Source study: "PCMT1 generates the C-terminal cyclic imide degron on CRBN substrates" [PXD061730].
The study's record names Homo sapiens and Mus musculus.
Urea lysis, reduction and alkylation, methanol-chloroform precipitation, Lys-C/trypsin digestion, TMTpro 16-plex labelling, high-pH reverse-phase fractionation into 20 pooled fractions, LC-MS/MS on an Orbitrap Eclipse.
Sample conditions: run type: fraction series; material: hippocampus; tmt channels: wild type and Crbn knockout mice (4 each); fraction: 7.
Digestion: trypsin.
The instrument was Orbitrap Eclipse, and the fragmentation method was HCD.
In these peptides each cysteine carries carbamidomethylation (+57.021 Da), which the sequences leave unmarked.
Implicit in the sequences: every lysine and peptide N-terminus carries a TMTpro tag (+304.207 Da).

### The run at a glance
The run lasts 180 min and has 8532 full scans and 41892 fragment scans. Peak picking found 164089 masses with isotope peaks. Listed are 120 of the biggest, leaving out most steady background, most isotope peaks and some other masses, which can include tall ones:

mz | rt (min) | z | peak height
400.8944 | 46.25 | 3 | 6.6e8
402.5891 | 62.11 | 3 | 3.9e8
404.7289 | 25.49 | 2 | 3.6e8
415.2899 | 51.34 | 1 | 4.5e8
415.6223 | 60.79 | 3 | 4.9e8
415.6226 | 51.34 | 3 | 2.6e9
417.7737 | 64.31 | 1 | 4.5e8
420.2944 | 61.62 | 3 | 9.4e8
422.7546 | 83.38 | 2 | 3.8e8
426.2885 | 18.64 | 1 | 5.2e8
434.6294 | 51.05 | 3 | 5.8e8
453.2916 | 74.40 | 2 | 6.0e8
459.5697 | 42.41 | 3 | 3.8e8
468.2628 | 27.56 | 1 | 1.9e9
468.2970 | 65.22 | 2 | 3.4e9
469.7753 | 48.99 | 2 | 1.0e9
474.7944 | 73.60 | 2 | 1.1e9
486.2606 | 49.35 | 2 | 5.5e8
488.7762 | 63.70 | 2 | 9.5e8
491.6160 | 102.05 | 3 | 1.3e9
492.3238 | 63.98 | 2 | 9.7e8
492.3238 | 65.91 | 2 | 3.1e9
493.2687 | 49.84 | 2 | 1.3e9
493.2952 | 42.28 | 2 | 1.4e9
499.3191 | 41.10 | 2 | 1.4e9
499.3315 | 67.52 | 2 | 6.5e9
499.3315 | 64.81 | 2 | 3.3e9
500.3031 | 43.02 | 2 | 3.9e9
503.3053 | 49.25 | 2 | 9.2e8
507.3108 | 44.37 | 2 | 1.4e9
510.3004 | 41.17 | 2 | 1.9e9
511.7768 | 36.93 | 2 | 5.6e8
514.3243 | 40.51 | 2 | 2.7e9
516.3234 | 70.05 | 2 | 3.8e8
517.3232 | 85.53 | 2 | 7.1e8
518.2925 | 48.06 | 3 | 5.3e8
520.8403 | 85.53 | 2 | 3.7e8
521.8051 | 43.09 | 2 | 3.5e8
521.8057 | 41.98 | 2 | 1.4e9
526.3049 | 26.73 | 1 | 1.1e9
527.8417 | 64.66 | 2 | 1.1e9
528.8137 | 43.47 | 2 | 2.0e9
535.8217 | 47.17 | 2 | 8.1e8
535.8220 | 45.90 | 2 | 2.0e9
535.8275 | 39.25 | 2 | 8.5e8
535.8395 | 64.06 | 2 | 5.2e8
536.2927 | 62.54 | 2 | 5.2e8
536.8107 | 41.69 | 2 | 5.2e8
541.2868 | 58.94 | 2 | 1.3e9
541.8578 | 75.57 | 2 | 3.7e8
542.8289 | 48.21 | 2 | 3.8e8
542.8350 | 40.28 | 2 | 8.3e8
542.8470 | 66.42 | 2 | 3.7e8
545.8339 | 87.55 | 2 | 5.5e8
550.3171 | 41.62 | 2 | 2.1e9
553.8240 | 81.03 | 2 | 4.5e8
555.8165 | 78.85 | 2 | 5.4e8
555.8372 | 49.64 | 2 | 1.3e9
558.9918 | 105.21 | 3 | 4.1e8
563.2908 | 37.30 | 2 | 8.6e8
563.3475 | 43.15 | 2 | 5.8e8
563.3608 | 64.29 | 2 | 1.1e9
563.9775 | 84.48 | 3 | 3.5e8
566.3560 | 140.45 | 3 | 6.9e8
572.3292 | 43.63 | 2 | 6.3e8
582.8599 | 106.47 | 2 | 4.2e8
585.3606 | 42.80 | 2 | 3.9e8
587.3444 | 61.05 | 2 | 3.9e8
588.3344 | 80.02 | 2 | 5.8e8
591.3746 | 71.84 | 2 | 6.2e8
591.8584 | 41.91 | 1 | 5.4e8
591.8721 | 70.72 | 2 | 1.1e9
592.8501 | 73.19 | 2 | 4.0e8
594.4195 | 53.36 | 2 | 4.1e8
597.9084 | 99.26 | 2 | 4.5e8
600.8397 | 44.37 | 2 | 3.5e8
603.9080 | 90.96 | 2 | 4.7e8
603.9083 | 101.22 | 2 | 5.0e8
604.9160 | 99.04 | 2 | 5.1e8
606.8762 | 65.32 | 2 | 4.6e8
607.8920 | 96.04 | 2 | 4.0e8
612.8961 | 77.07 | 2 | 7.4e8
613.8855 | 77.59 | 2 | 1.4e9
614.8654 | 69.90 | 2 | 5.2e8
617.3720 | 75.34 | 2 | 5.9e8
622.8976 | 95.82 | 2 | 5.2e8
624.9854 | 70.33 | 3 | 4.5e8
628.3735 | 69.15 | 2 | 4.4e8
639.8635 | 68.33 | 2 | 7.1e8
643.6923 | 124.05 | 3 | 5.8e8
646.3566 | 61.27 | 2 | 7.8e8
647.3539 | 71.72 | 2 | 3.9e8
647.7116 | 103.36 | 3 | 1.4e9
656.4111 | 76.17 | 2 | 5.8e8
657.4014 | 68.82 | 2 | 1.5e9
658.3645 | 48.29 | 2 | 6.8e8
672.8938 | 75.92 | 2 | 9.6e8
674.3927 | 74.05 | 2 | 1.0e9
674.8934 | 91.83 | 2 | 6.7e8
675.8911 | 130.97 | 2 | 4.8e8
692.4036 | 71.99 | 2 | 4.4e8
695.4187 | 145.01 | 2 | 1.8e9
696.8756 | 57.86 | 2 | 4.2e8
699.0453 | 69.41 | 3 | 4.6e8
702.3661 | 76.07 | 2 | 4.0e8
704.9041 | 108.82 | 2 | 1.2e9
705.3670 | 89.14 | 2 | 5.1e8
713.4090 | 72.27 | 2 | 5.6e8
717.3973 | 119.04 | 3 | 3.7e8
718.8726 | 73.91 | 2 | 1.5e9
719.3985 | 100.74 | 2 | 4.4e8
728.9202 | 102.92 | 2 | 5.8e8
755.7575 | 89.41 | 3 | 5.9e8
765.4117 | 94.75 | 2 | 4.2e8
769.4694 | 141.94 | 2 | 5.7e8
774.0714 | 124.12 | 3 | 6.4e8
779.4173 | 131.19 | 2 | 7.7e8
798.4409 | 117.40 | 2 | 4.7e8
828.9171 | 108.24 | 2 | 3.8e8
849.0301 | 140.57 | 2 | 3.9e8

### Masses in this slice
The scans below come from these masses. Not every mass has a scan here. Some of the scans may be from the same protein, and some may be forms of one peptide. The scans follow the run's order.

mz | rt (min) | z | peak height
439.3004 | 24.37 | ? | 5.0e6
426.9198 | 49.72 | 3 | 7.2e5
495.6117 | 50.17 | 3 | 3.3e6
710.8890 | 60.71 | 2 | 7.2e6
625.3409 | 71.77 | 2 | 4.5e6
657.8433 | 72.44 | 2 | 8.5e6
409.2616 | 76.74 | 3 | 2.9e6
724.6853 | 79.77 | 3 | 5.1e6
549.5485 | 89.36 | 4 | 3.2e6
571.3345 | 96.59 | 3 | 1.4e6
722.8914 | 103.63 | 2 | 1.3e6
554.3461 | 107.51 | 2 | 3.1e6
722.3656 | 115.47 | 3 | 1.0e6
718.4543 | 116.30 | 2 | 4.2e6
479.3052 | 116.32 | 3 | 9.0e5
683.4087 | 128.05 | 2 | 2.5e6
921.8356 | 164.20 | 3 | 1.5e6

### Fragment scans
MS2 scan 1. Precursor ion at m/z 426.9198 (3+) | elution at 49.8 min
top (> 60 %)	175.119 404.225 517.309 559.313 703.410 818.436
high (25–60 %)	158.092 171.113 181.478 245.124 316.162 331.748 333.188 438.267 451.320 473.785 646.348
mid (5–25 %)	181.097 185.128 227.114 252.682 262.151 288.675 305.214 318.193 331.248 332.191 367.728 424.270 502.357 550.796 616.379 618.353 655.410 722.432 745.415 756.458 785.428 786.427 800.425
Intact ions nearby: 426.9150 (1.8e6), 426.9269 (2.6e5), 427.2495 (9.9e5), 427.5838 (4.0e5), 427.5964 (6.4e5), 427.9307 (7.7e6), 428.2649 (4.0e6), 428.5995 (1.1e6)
Sequences that fit:
1. RDSVLAASR (very strong, 99%)
Source protein: Inositol 1,4,5-trisphosphate-gated calcium channel ITPR1 (Itpr1, P11881)
Ions assigned: 175.12 y1+, 404.23 y4+, 517.31 y5+, 818.44 y8+, 703.41 y7+, 559.31 b2-NH3+, 245.12 y2-NH3+, 158.09 y1-NH3+, 646.35 b3-NH3+, 333.19 y3+, 438.27 b5++, 473.79 b6++, 316.16 y3-NH3+, 616.38 y6+, 305.21 intact tag, 262.15 y2+, 185.13 internal LA, 800.43 y8-H2O+, 288.68 b2++, 332.19 b3++, 745.42 b4-NH3+

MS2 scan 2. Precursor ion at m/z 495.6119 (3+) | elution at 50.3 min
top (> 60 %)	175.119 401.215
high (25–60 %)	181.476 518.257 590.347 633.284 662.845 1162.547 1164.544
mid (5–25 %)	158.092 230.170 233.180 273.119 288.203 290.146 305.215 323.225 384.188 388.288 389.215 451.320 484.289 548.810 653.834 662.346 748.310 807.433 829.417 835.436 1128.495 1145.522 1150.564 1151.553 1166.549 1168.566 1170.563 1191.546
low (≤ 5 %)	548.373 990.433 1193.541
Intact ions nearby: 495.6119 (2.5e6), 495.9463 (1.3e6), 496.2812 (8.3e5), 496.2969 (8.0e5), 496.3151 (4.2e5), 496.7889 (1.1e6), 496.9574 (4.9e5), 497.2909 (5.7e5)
Sequences that fit:
1. KDDEVDR (very strong, 99%)
Source protein: Inositol 1,4,5-trisphosphate-gated calcium channel ITPR1 (Itpr1, P11881)
Ions assigned: 175.12 y1+, 518.26 y4+, 633.28 y5+, 389.22 y3+, 158.09 y1-NH3+, 305.22 intact tag, 548.81 b4++, 484.29 b3++, 748.31 y6+, 273.12 y2-NH3+, 290.15 y2+

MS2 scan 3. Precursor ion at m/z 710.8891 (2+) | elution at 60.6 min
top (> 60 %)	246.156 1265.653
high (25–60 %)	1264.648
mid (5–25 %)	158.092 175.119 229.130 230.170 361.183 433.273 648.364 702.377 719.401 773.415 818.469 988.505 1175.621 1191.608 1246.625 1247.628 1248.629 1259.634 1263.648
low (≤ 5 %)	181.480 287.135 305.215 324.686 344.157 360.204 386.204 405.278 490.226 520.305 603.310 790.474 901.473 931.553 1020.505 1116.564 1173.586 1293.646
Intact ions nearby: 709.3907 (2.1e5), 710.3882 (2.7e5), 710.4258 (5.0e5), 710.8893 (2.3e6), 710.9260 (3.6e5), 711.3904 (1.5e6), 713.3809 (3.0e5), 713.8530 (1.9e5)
Sequences that fit:
1. QSQAVIEDAR (very strong, 99%)
Source protein: Ras GTPase-activating-like protein IQGAP2 (Iqgap2, Q3UQ44)
Ions assigned: 246.16 y2+, 719.40 b4+, 818.47 b5+, 175.12 y1+, 988.51 y9+, 433.27 b1+, 648.36 b3+, 361.18 y3+, 1175.62 b8+, 158.09 y1-NH3+, 229.13 y2-NH3+, 773.42 y7+, 702.38 y6+, 405.28 a1+, 520.31 b2+, 287.14 internal SQA, 305.22 intact tag, 931.55 b6+, 603.31 y5+, 344.16 y3-NH3+, 901.47 y8+, 386.20 internal SQAV, 790.47 a5+, 490.23 y4+

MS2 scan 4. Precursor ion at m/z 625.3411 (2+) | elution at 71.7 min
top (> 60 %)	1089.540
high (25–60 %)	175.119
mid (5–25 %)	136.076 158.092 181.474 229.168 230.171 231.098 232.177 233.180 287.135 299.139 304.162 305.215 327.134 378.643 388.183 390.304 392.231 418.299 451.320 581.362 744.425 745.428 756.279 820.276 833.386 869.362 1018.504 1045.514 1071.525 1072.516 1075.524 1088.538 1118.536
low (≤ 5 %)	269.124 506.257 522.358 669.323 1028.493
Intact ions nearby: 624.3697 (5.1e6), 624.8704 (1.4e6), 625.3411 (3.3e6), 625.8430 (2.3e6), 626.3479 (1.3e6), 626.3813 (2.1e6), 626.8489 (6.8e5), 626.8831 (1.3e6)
Sequences that fit:
1. IYYTTER (very strong, 99%)
Source protein: Inositol 1,4,5-trisphosphate-gated calcium channel ITPR1 (Itpr1, P11881)
Ions assigned: 175.12 y1+, 418.30 b1+, 136.08 immonium Y, 581.36 b2+, 305.22 intact tag, 390.30 a1+, 158.09 y1-NH3+, 744.43 b3+, 304.16 y2+, 388.18 y3-NH3+, 287.14 y2-NH3+, 506.26 y4+, 669.32 y5+

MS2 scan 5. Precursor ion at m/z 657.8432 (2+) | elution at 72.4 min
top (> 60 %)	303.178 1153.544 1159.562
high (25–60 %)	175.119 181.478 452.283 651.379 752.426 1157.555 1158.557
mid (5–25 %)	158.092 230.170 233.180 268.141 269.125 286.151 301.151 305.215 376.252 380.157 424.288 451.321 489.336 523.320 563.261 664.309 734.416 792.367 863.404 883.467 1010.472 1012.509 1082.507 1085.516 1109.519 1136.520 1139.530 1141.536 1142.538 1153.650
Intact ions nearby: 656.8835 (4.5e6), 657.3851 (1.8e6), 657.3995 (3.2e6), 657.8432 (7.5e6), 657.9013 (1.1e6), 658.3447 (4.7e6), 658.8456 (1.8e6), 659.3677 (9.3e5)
Sequences that fit:
1. FAQTMEQR (very strong, 99%)
Source protein: RIKEN cDNA D430041D05 gene (D430041D05Rik, A0A2R8VKG2)
Ions assigned: 303.18 y2+, 175.12 y1+, 651.38 b3+, 452.28 b1+, 752.43 b4+, 523.32 b2+, 286.15 y2-NH3+, 305.22 intact tag, 863.40 y7+, 424.29 a1+, 158.09 y1-NH3+, 883.47 b5+, 1012.51 b6+, 734.42 b4-H2O+, 664.31 y5+, 563.26 y4+, 301.15 internal AQT, 792.37 y6+

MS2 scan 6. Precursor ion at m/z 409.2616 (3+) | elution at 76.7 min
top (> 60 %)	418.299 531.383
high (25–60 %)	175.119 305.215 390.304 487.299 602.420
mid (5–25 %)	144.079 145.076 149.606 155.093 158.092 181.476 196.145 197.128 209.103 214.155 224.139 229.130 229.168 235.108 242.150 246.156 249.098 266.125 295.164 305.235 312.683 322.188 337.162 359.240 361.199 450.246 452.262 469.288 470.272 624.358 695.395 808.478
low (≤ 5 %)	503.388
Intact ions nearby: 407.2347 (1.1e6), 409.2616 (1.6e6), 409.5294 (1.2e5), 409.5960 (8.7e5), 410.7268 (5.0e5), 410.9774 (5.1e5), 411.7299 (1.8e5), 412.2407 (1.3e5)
Sequences that fit:
1. ILAHQLAR (very strong, 99%)
Source protein: Inositol 1,4,5-trisphosphate-gated calcium channel ITPR1 (Itpr1, P11881) (or a close relative)
Ions assigned: 418.30 b1+, 531.38 b2+, 487.30 y4+, 175.12 y1+, 390.30 a1+, 305.22 intact tag, 602.42 b3+, 359.24 y3+, 808.48 y7+, 470.27 y4-NH3+, 624.36 y5+, 695.40 y6+, 158.09 y1-NH3+, 229.13 y2-NH3+, 209.10 internal AH, 266.13 internal HQ, 214.16 internal QL-CO, 246.16 y2+, 337.16 internal AHQ, 469.29 y4-H2O+, 450.25 internal LAHQ, 312.68 y5++, 322.19 internal LAH, 242.15 internal QL, 503.39 a2+

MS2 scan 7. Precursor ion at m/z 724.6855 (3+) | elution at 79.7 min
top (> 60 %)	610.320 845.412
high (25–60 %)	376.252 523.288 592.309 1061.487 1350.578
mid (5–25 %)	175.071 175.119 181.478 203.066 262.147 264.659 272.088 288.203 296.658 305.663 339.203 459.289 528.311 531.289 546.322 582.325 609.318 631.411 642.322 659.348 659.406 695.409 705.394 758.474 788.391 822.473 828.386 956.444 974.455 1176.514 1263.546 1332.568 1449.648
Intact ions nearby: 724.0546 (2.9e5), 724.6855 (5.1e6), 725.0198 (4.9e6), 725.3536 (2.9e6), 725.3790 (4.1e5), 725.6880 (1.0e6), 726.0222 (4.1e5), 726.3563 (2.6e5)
Sequences that fit:
1. AM[+15.9949]SLVSSDSEGEQNELR (very strong, 99%)
Source protein: Inositol 1,4,5-trisphosphate-gated calcium channel ITPR1 (Itpr1, P11881)
Ions assigned: 610.32 b3+, 845.41 y7+, 1061.49 y9+, 1350.58 y12+, 592.31 b3-H2O+, 376.25 b1+, 523.29 b2+, 288.20 y2+, 659.35 y5+, 546.32 b3-CH4SO+, 175.12 y1+, 974.46 y8+, 822.47 b5+, 659.41 b4-CH4SO+, 1176.51 y10+, 1263.55 y11+, 531.29 y4+, 788.39 y6+, 758.47 b5-CH4SO+, 582.33 a3+, 705.39 b4-H2O+, 1449.65 y13+, 1332.57 y12-H2O+, 642.32 y5-NH3+, 459.29 b2-CH4SO+, 956.44 y8-H2O+, 203.07 internal SD, 175.07 internal SS, 828.39 y7-NH3+

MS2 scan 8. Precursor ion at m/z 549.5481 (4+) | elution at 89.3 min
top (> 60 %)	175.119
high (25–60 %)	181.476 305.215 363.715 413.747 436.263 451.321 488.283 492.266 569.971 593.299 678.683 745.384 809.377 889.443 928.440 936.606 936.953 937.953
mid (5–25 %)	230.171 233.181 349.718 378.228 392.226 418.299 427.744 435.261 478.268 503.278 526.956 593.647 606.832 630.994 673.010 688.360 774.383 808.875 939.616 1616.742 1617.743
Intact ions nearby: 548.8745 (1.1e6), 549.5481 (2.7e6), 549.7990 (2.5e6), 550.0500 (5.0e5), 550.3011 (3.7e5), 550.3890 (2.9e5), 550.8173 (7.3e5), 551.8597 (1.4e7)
Sequences that fit: no reliable match

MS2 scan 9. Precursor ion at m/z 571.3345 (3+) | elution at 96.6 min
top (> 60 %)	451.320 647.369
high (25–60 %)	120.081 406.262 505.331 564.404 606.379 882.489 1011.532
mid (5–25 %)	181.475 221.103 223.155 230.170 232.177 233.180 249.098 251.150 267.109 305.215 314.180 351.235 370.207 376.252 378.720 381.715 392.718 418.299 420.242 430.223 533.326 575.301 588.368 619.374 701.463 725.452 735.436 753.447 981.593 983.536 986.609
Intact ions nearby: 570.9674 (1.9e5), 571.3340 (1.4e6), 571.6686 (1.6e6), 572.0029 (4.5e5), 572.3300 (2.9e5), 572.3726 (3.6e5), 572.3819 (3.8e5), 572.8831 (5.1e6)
Sequences that fit:
1. TVTFEEHIK (very strong, 99%)
Source protein: Inositol 1,4,5-trisphosphate-gated calcium channel ITPR1 (Itpr1, P11881)
Ions assigned: 451.32 y1+, 564.40 y2+, 606.38 b3+, 1011.53 b6+, 882.49 b5+, 505.33 b2+, 120.08 immonium F, 406.26 b1+, 753.45 b4+, 588.37 b3-H2O+, 305.22 intact tag, 701.46 y3+, 223.16 internal HI-CO, 267.11 internal EH, 249.10 internal EH-H2O, 983.54 a6+, 725.45 a4+, 735.44 b4-H2O+, 351.24 y3++, 251.15 internal HI

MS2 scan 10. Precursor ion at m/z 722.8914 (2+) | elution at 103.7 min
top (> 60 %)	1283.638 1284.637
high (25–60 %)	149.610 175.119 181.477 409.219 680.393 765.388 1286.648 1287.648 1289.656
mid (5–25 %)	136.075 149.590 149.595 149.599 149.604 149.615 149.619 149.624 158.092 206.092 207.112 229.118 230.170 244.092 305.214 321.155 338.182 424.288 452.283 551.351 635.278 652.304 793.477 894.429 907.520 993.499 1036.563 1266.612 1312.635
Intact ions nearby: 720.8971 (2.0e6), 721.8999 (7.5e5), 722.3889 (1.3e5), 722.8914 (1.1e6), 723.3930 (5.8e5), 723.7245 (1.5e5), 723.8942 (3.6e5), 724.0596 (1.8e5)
Sequences that fit:
1. FVELNEAYR (very strong, 99%)
Source protein: DnaJ homolog subfamily C member 4 (Dnajc4, Q9D844)
Ions assigned: 680.39 b3+, 175.12 y1+, 765.39 y6+, 409.22 y3+, 452.28 b1+, 993.50 y8+, 551.35 b2+, 793.48 b4+, 907.52 b5+, 321.16 y2-NH3+, 136.08 immonium Y, 158.09 y1-NH3+, 635.28 y5-NH3+, 305.21 intact tag, 424.29 a1+, 894.43 y7+, 338.18 y2+, 1036.56 b6+, 652.30 y5+

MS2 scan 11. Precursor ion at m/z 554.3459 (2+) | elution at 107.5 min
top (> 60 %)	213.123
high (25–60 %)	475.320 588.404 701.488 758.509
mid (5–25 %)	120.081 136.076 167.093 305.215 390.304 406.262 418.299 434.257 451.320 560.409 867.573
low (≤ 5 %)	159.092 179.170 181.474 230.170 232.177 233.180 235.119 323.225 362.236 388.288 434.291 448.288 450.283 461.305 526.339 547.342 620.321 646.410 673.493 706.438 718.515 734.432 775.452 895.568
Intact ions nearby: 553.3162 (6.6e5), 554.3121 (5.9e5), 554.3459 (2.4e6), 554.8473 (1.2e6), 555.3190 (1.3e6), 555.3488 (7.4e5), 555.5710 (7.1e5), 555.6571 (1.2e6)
Sequences that fit:
1. IGLLGHPP (very strong, 98%)
Source protein: Inositol 1,4,5-trisphosphate-gated calcium channel ITPR1 (Itpr1, P11881)
Ions assigned: 213.12 y2+, 758.51 b5+, 588.40 b3+, 701.49 b4+, 475.32 b2+, 418.30 b1+, 560.41 a3+, 305.22 intact tag, 867.57 a6+, 390.30 a1+, 673.49 a4+, 895.57 b6+, 235.12 internal HP, 448.29 b6++

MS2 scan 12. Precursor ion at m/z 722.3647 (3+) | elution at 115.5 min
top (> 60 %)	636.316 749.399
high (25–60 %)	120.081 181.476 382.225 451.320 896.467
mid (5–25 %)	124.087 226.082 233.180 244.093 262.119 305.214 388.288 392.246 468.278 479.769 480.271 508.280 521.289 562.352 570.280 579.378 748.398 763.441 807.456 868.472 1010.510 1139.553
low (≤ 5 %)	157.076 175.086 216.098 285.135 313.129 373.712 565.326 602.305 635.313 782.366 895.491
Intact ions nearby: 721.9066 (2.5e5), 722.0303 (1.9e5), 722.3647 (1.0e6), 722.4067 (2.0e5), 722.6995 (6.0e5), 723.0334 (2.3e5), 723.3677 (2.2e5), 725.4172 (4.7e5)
Sequences that fit:
1. SEDLFNEM[+15.9949]NWQK (strong, 90%)
2. SEDLFNEMNW[+15.9949]QK (very weak, 10%)
Positional isomers that this scan does not fully resolve.
Source protein: Inositol 1,4,5-trisphosphate-gated calcium channel ITPR1 (Itpr1, P11881)
Ions assigned, assuming the first: 636.32 b3+, 749.40 b4+, 451.32 y1+, 120.08 immonium F, 896.47 b5+, 579.38 y2+, 1010.51 b6+, 1139.55 b7+, 305.21 intact tag, 562.35 y2-NH3+, 262.12 internal FN, 868.47 a5+, 226.08 internal NE-H2O, 521.29 b2+, 244.09 internal NE, 392.25 b1+, 635.31 y7++, 216.10 internal NE-CO

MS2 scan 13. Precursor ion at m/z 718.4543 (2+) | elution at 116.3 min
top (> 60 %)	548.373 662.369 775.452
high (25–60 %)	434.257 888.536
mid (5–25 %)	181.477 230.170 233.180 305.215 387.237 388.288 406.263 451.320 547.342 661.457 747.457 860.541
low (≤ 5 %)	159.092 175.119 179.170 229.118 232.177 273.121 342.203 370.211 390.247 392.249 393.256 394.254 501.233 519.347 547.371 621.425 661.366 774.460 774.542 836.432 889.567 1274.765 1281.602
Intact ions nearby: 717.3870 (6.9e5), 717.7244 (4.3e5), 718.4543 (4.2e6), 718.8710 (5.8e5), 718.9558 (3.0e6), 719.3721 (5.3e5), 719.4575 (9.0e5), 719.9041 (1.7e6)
Sequences that fit:
1. EIDLIPK (very strong, 99%)
Source protein: WASH complex subunit 2 (Washc2, Q6PGL7)
Ions assigned: 548.37 y2+, 662.37 b3+, 775.45 b4+, 888.54 b5+, 434.26 b1+, 451.32 y1+, 747.46 a4+, 305.22 intact tag, 860.54 a5+, 547.34 b2+, 661.46 y3+, 406.26 a1+, 519.35 a2+, 774.54 y4+, 342.20 internal IDL, 229.12 internal ID, 889.57 y5+

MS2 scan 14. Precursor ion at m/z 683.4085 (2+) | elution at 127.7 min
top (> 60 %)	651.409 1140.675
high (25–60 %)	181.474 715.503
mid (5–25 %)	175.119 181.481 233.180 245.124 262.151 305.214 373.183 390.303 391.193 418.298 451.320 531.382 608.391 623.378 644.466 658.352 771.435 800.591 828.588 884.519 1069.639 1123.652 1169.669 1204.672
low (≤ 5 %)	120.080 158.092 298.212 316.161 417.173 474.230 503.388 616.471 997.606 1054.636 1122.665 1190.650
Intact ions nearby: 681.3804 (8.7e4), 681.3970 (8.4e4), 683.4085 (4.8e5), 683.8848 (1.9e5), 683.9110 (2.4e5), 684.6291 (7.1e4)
Sequences that fit:
1. LLLAIM[+15.9949]ESR (weak, 60%)
2. LLLALM[+15.9949]ESR (weak, 40%)
The I/L forms fit the peaks equally well.
Source protein: Inositol 1,4,5-trisphosphate-gated calcium channel ITPR1 (Itpr1, P11881) (or a close relative)
Ions assigned, assuming the first: 651.41 parent-CH4SO++, 715.50 b4+, 262.15 y2+, 644.47 b3+, 531.38 b2+, 418.30 b1+, 884.52 y8-CH4SO+, 175.12 y1+, 305.21 intact tag, 390.30 a1+, 373.18 y3-H2O+, 828.59 b5+, 771.44 y7-CH4SO+, 391.19 y3+, 658.35 y6-CH4SO+, 800.59 a5+, 245.12 y2-NH3+, 158.09 y1-NH3+, 298.21 internal LLA, 616.47 a3+, 474.23 y4-CH4SO+, 503.39 a2+

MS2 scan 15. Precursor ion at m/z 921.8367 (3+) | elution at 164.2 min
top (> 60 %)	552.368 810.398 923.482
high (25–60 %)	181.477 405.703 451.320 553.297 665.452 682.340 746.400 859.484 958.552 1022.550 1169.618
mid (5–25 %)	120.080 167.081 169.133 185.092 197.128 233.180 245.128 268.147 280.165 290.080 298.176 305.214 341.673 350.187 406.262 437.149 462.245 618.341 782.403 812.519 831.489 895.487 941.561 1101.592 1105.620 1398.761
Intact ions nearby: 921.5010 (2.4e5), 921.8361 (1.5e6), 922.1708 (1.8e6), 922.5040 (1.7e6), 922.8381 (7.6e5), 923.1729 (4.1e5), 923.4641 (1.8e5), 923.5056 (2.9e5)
Sequences that fit:
1. TM[+15.9949]EQIVFPVPSICEFLTK (very strong, 99%)
Source protein: Inositol 1,4,5-trisphosphate-gated calcium channel ITPR1 (Itpr1, P11881)
Ions assigned: 810.40 b4+, 552.37 y2+, 923.48 b5+, 451.32 y1+, 1022.55 b6+, 746.40 b4-CH4SO+, 859.48 b5-CH4SO+, 958.55 b6-CH4SO+, 665.45 y3+, 553.30 b2+, 1169.62 b7+, 682.34 b3+, 290.08 internal CE, 812.52 y4+, 120.08 immonium F, 185.09 internal PS, 169.13 internal PV-CO, 1105.62 b7-CH4SO+, 437.15 internal CEF, 406.26 b1+, 1398.76 y9+, 167.08 internal PS-H2O, 1101.59 y6+, 280.17 internal PSI-H2O, 895.49 a5+, 305.21 intact tag, 245.13 internal FP, 618.34 b3-CH4SO+, 782.40 a4+, 941.56 y5+, 197.13 internal PV, 298.18 internal PSI

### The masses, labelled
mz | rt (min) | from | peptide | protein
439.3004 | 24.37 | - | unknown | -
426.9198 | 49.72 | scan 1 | RDSVLAASR | Itpr1
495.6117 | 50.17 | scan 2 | KDDEVDR | Itpr1
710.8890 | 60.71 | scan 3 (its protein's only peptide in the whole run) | QSQAVIEDAR | Iqgap2 (rests on one peptide)
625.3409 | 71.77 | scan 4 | IYYTTER | Itpr1
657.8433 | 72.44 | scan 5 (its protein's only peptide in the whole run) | FAQTMEQR | RIKEN cDNA D430041D05 gene (A0A2R8VKG2) (rests on one peptide)
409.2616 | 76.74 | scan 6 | ILAHQLAR | Itpr1 (or a close relative)
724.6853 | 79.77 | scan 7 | AM[+15.9949]SLVSSDSEGEQNELR | Itpr1
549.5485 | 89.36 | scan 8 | unknown | -
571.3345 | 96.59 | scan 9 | TVTFEEHIK | Itpr1
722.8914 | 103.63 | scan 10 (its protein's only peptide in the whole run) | FVELNEAYR | Dnajc4 (rests on one peptide)
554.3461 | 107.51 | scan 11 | IGLLGHPP | Itpr1
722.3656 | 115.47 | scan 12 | SEDLFNEM[+15.9949]NWQK (site uncertain) | Itpr1
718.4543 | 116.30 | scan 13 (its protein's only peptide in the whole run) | EIDLIPK | Washc2 (rests on one peptide)
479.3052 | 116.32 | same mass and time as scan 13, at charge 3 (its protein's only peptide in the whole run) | EIDLIPK | Washc2 (rests on one peptide)
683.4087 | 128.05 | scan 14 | LLLAIM[+15.9949]ESR (I or L uncertain) | Itpr1 (or a close relative)
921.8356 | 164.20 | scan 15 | TM[+15.9949]EQIVFPVPSICEFLTK | Itpr1

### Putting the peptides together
- Scans 1, 2, 4, 6, 7, 9, 11, 12, 14 and 15: 10 peptides of Inositol 1,4,5-trisphosphate-gated calcium channel ITPR1 (Itpr1, P11881). These scans cover residues 1586-1594, 1886-1892, 2094-2102, 2157-2164, 2203-2220, 2226-2232, 2246-2257, 2624-2632, 2679-2695 and 2732-2739 of its 2749 residues. 2 of the peptides could also come from a close relative.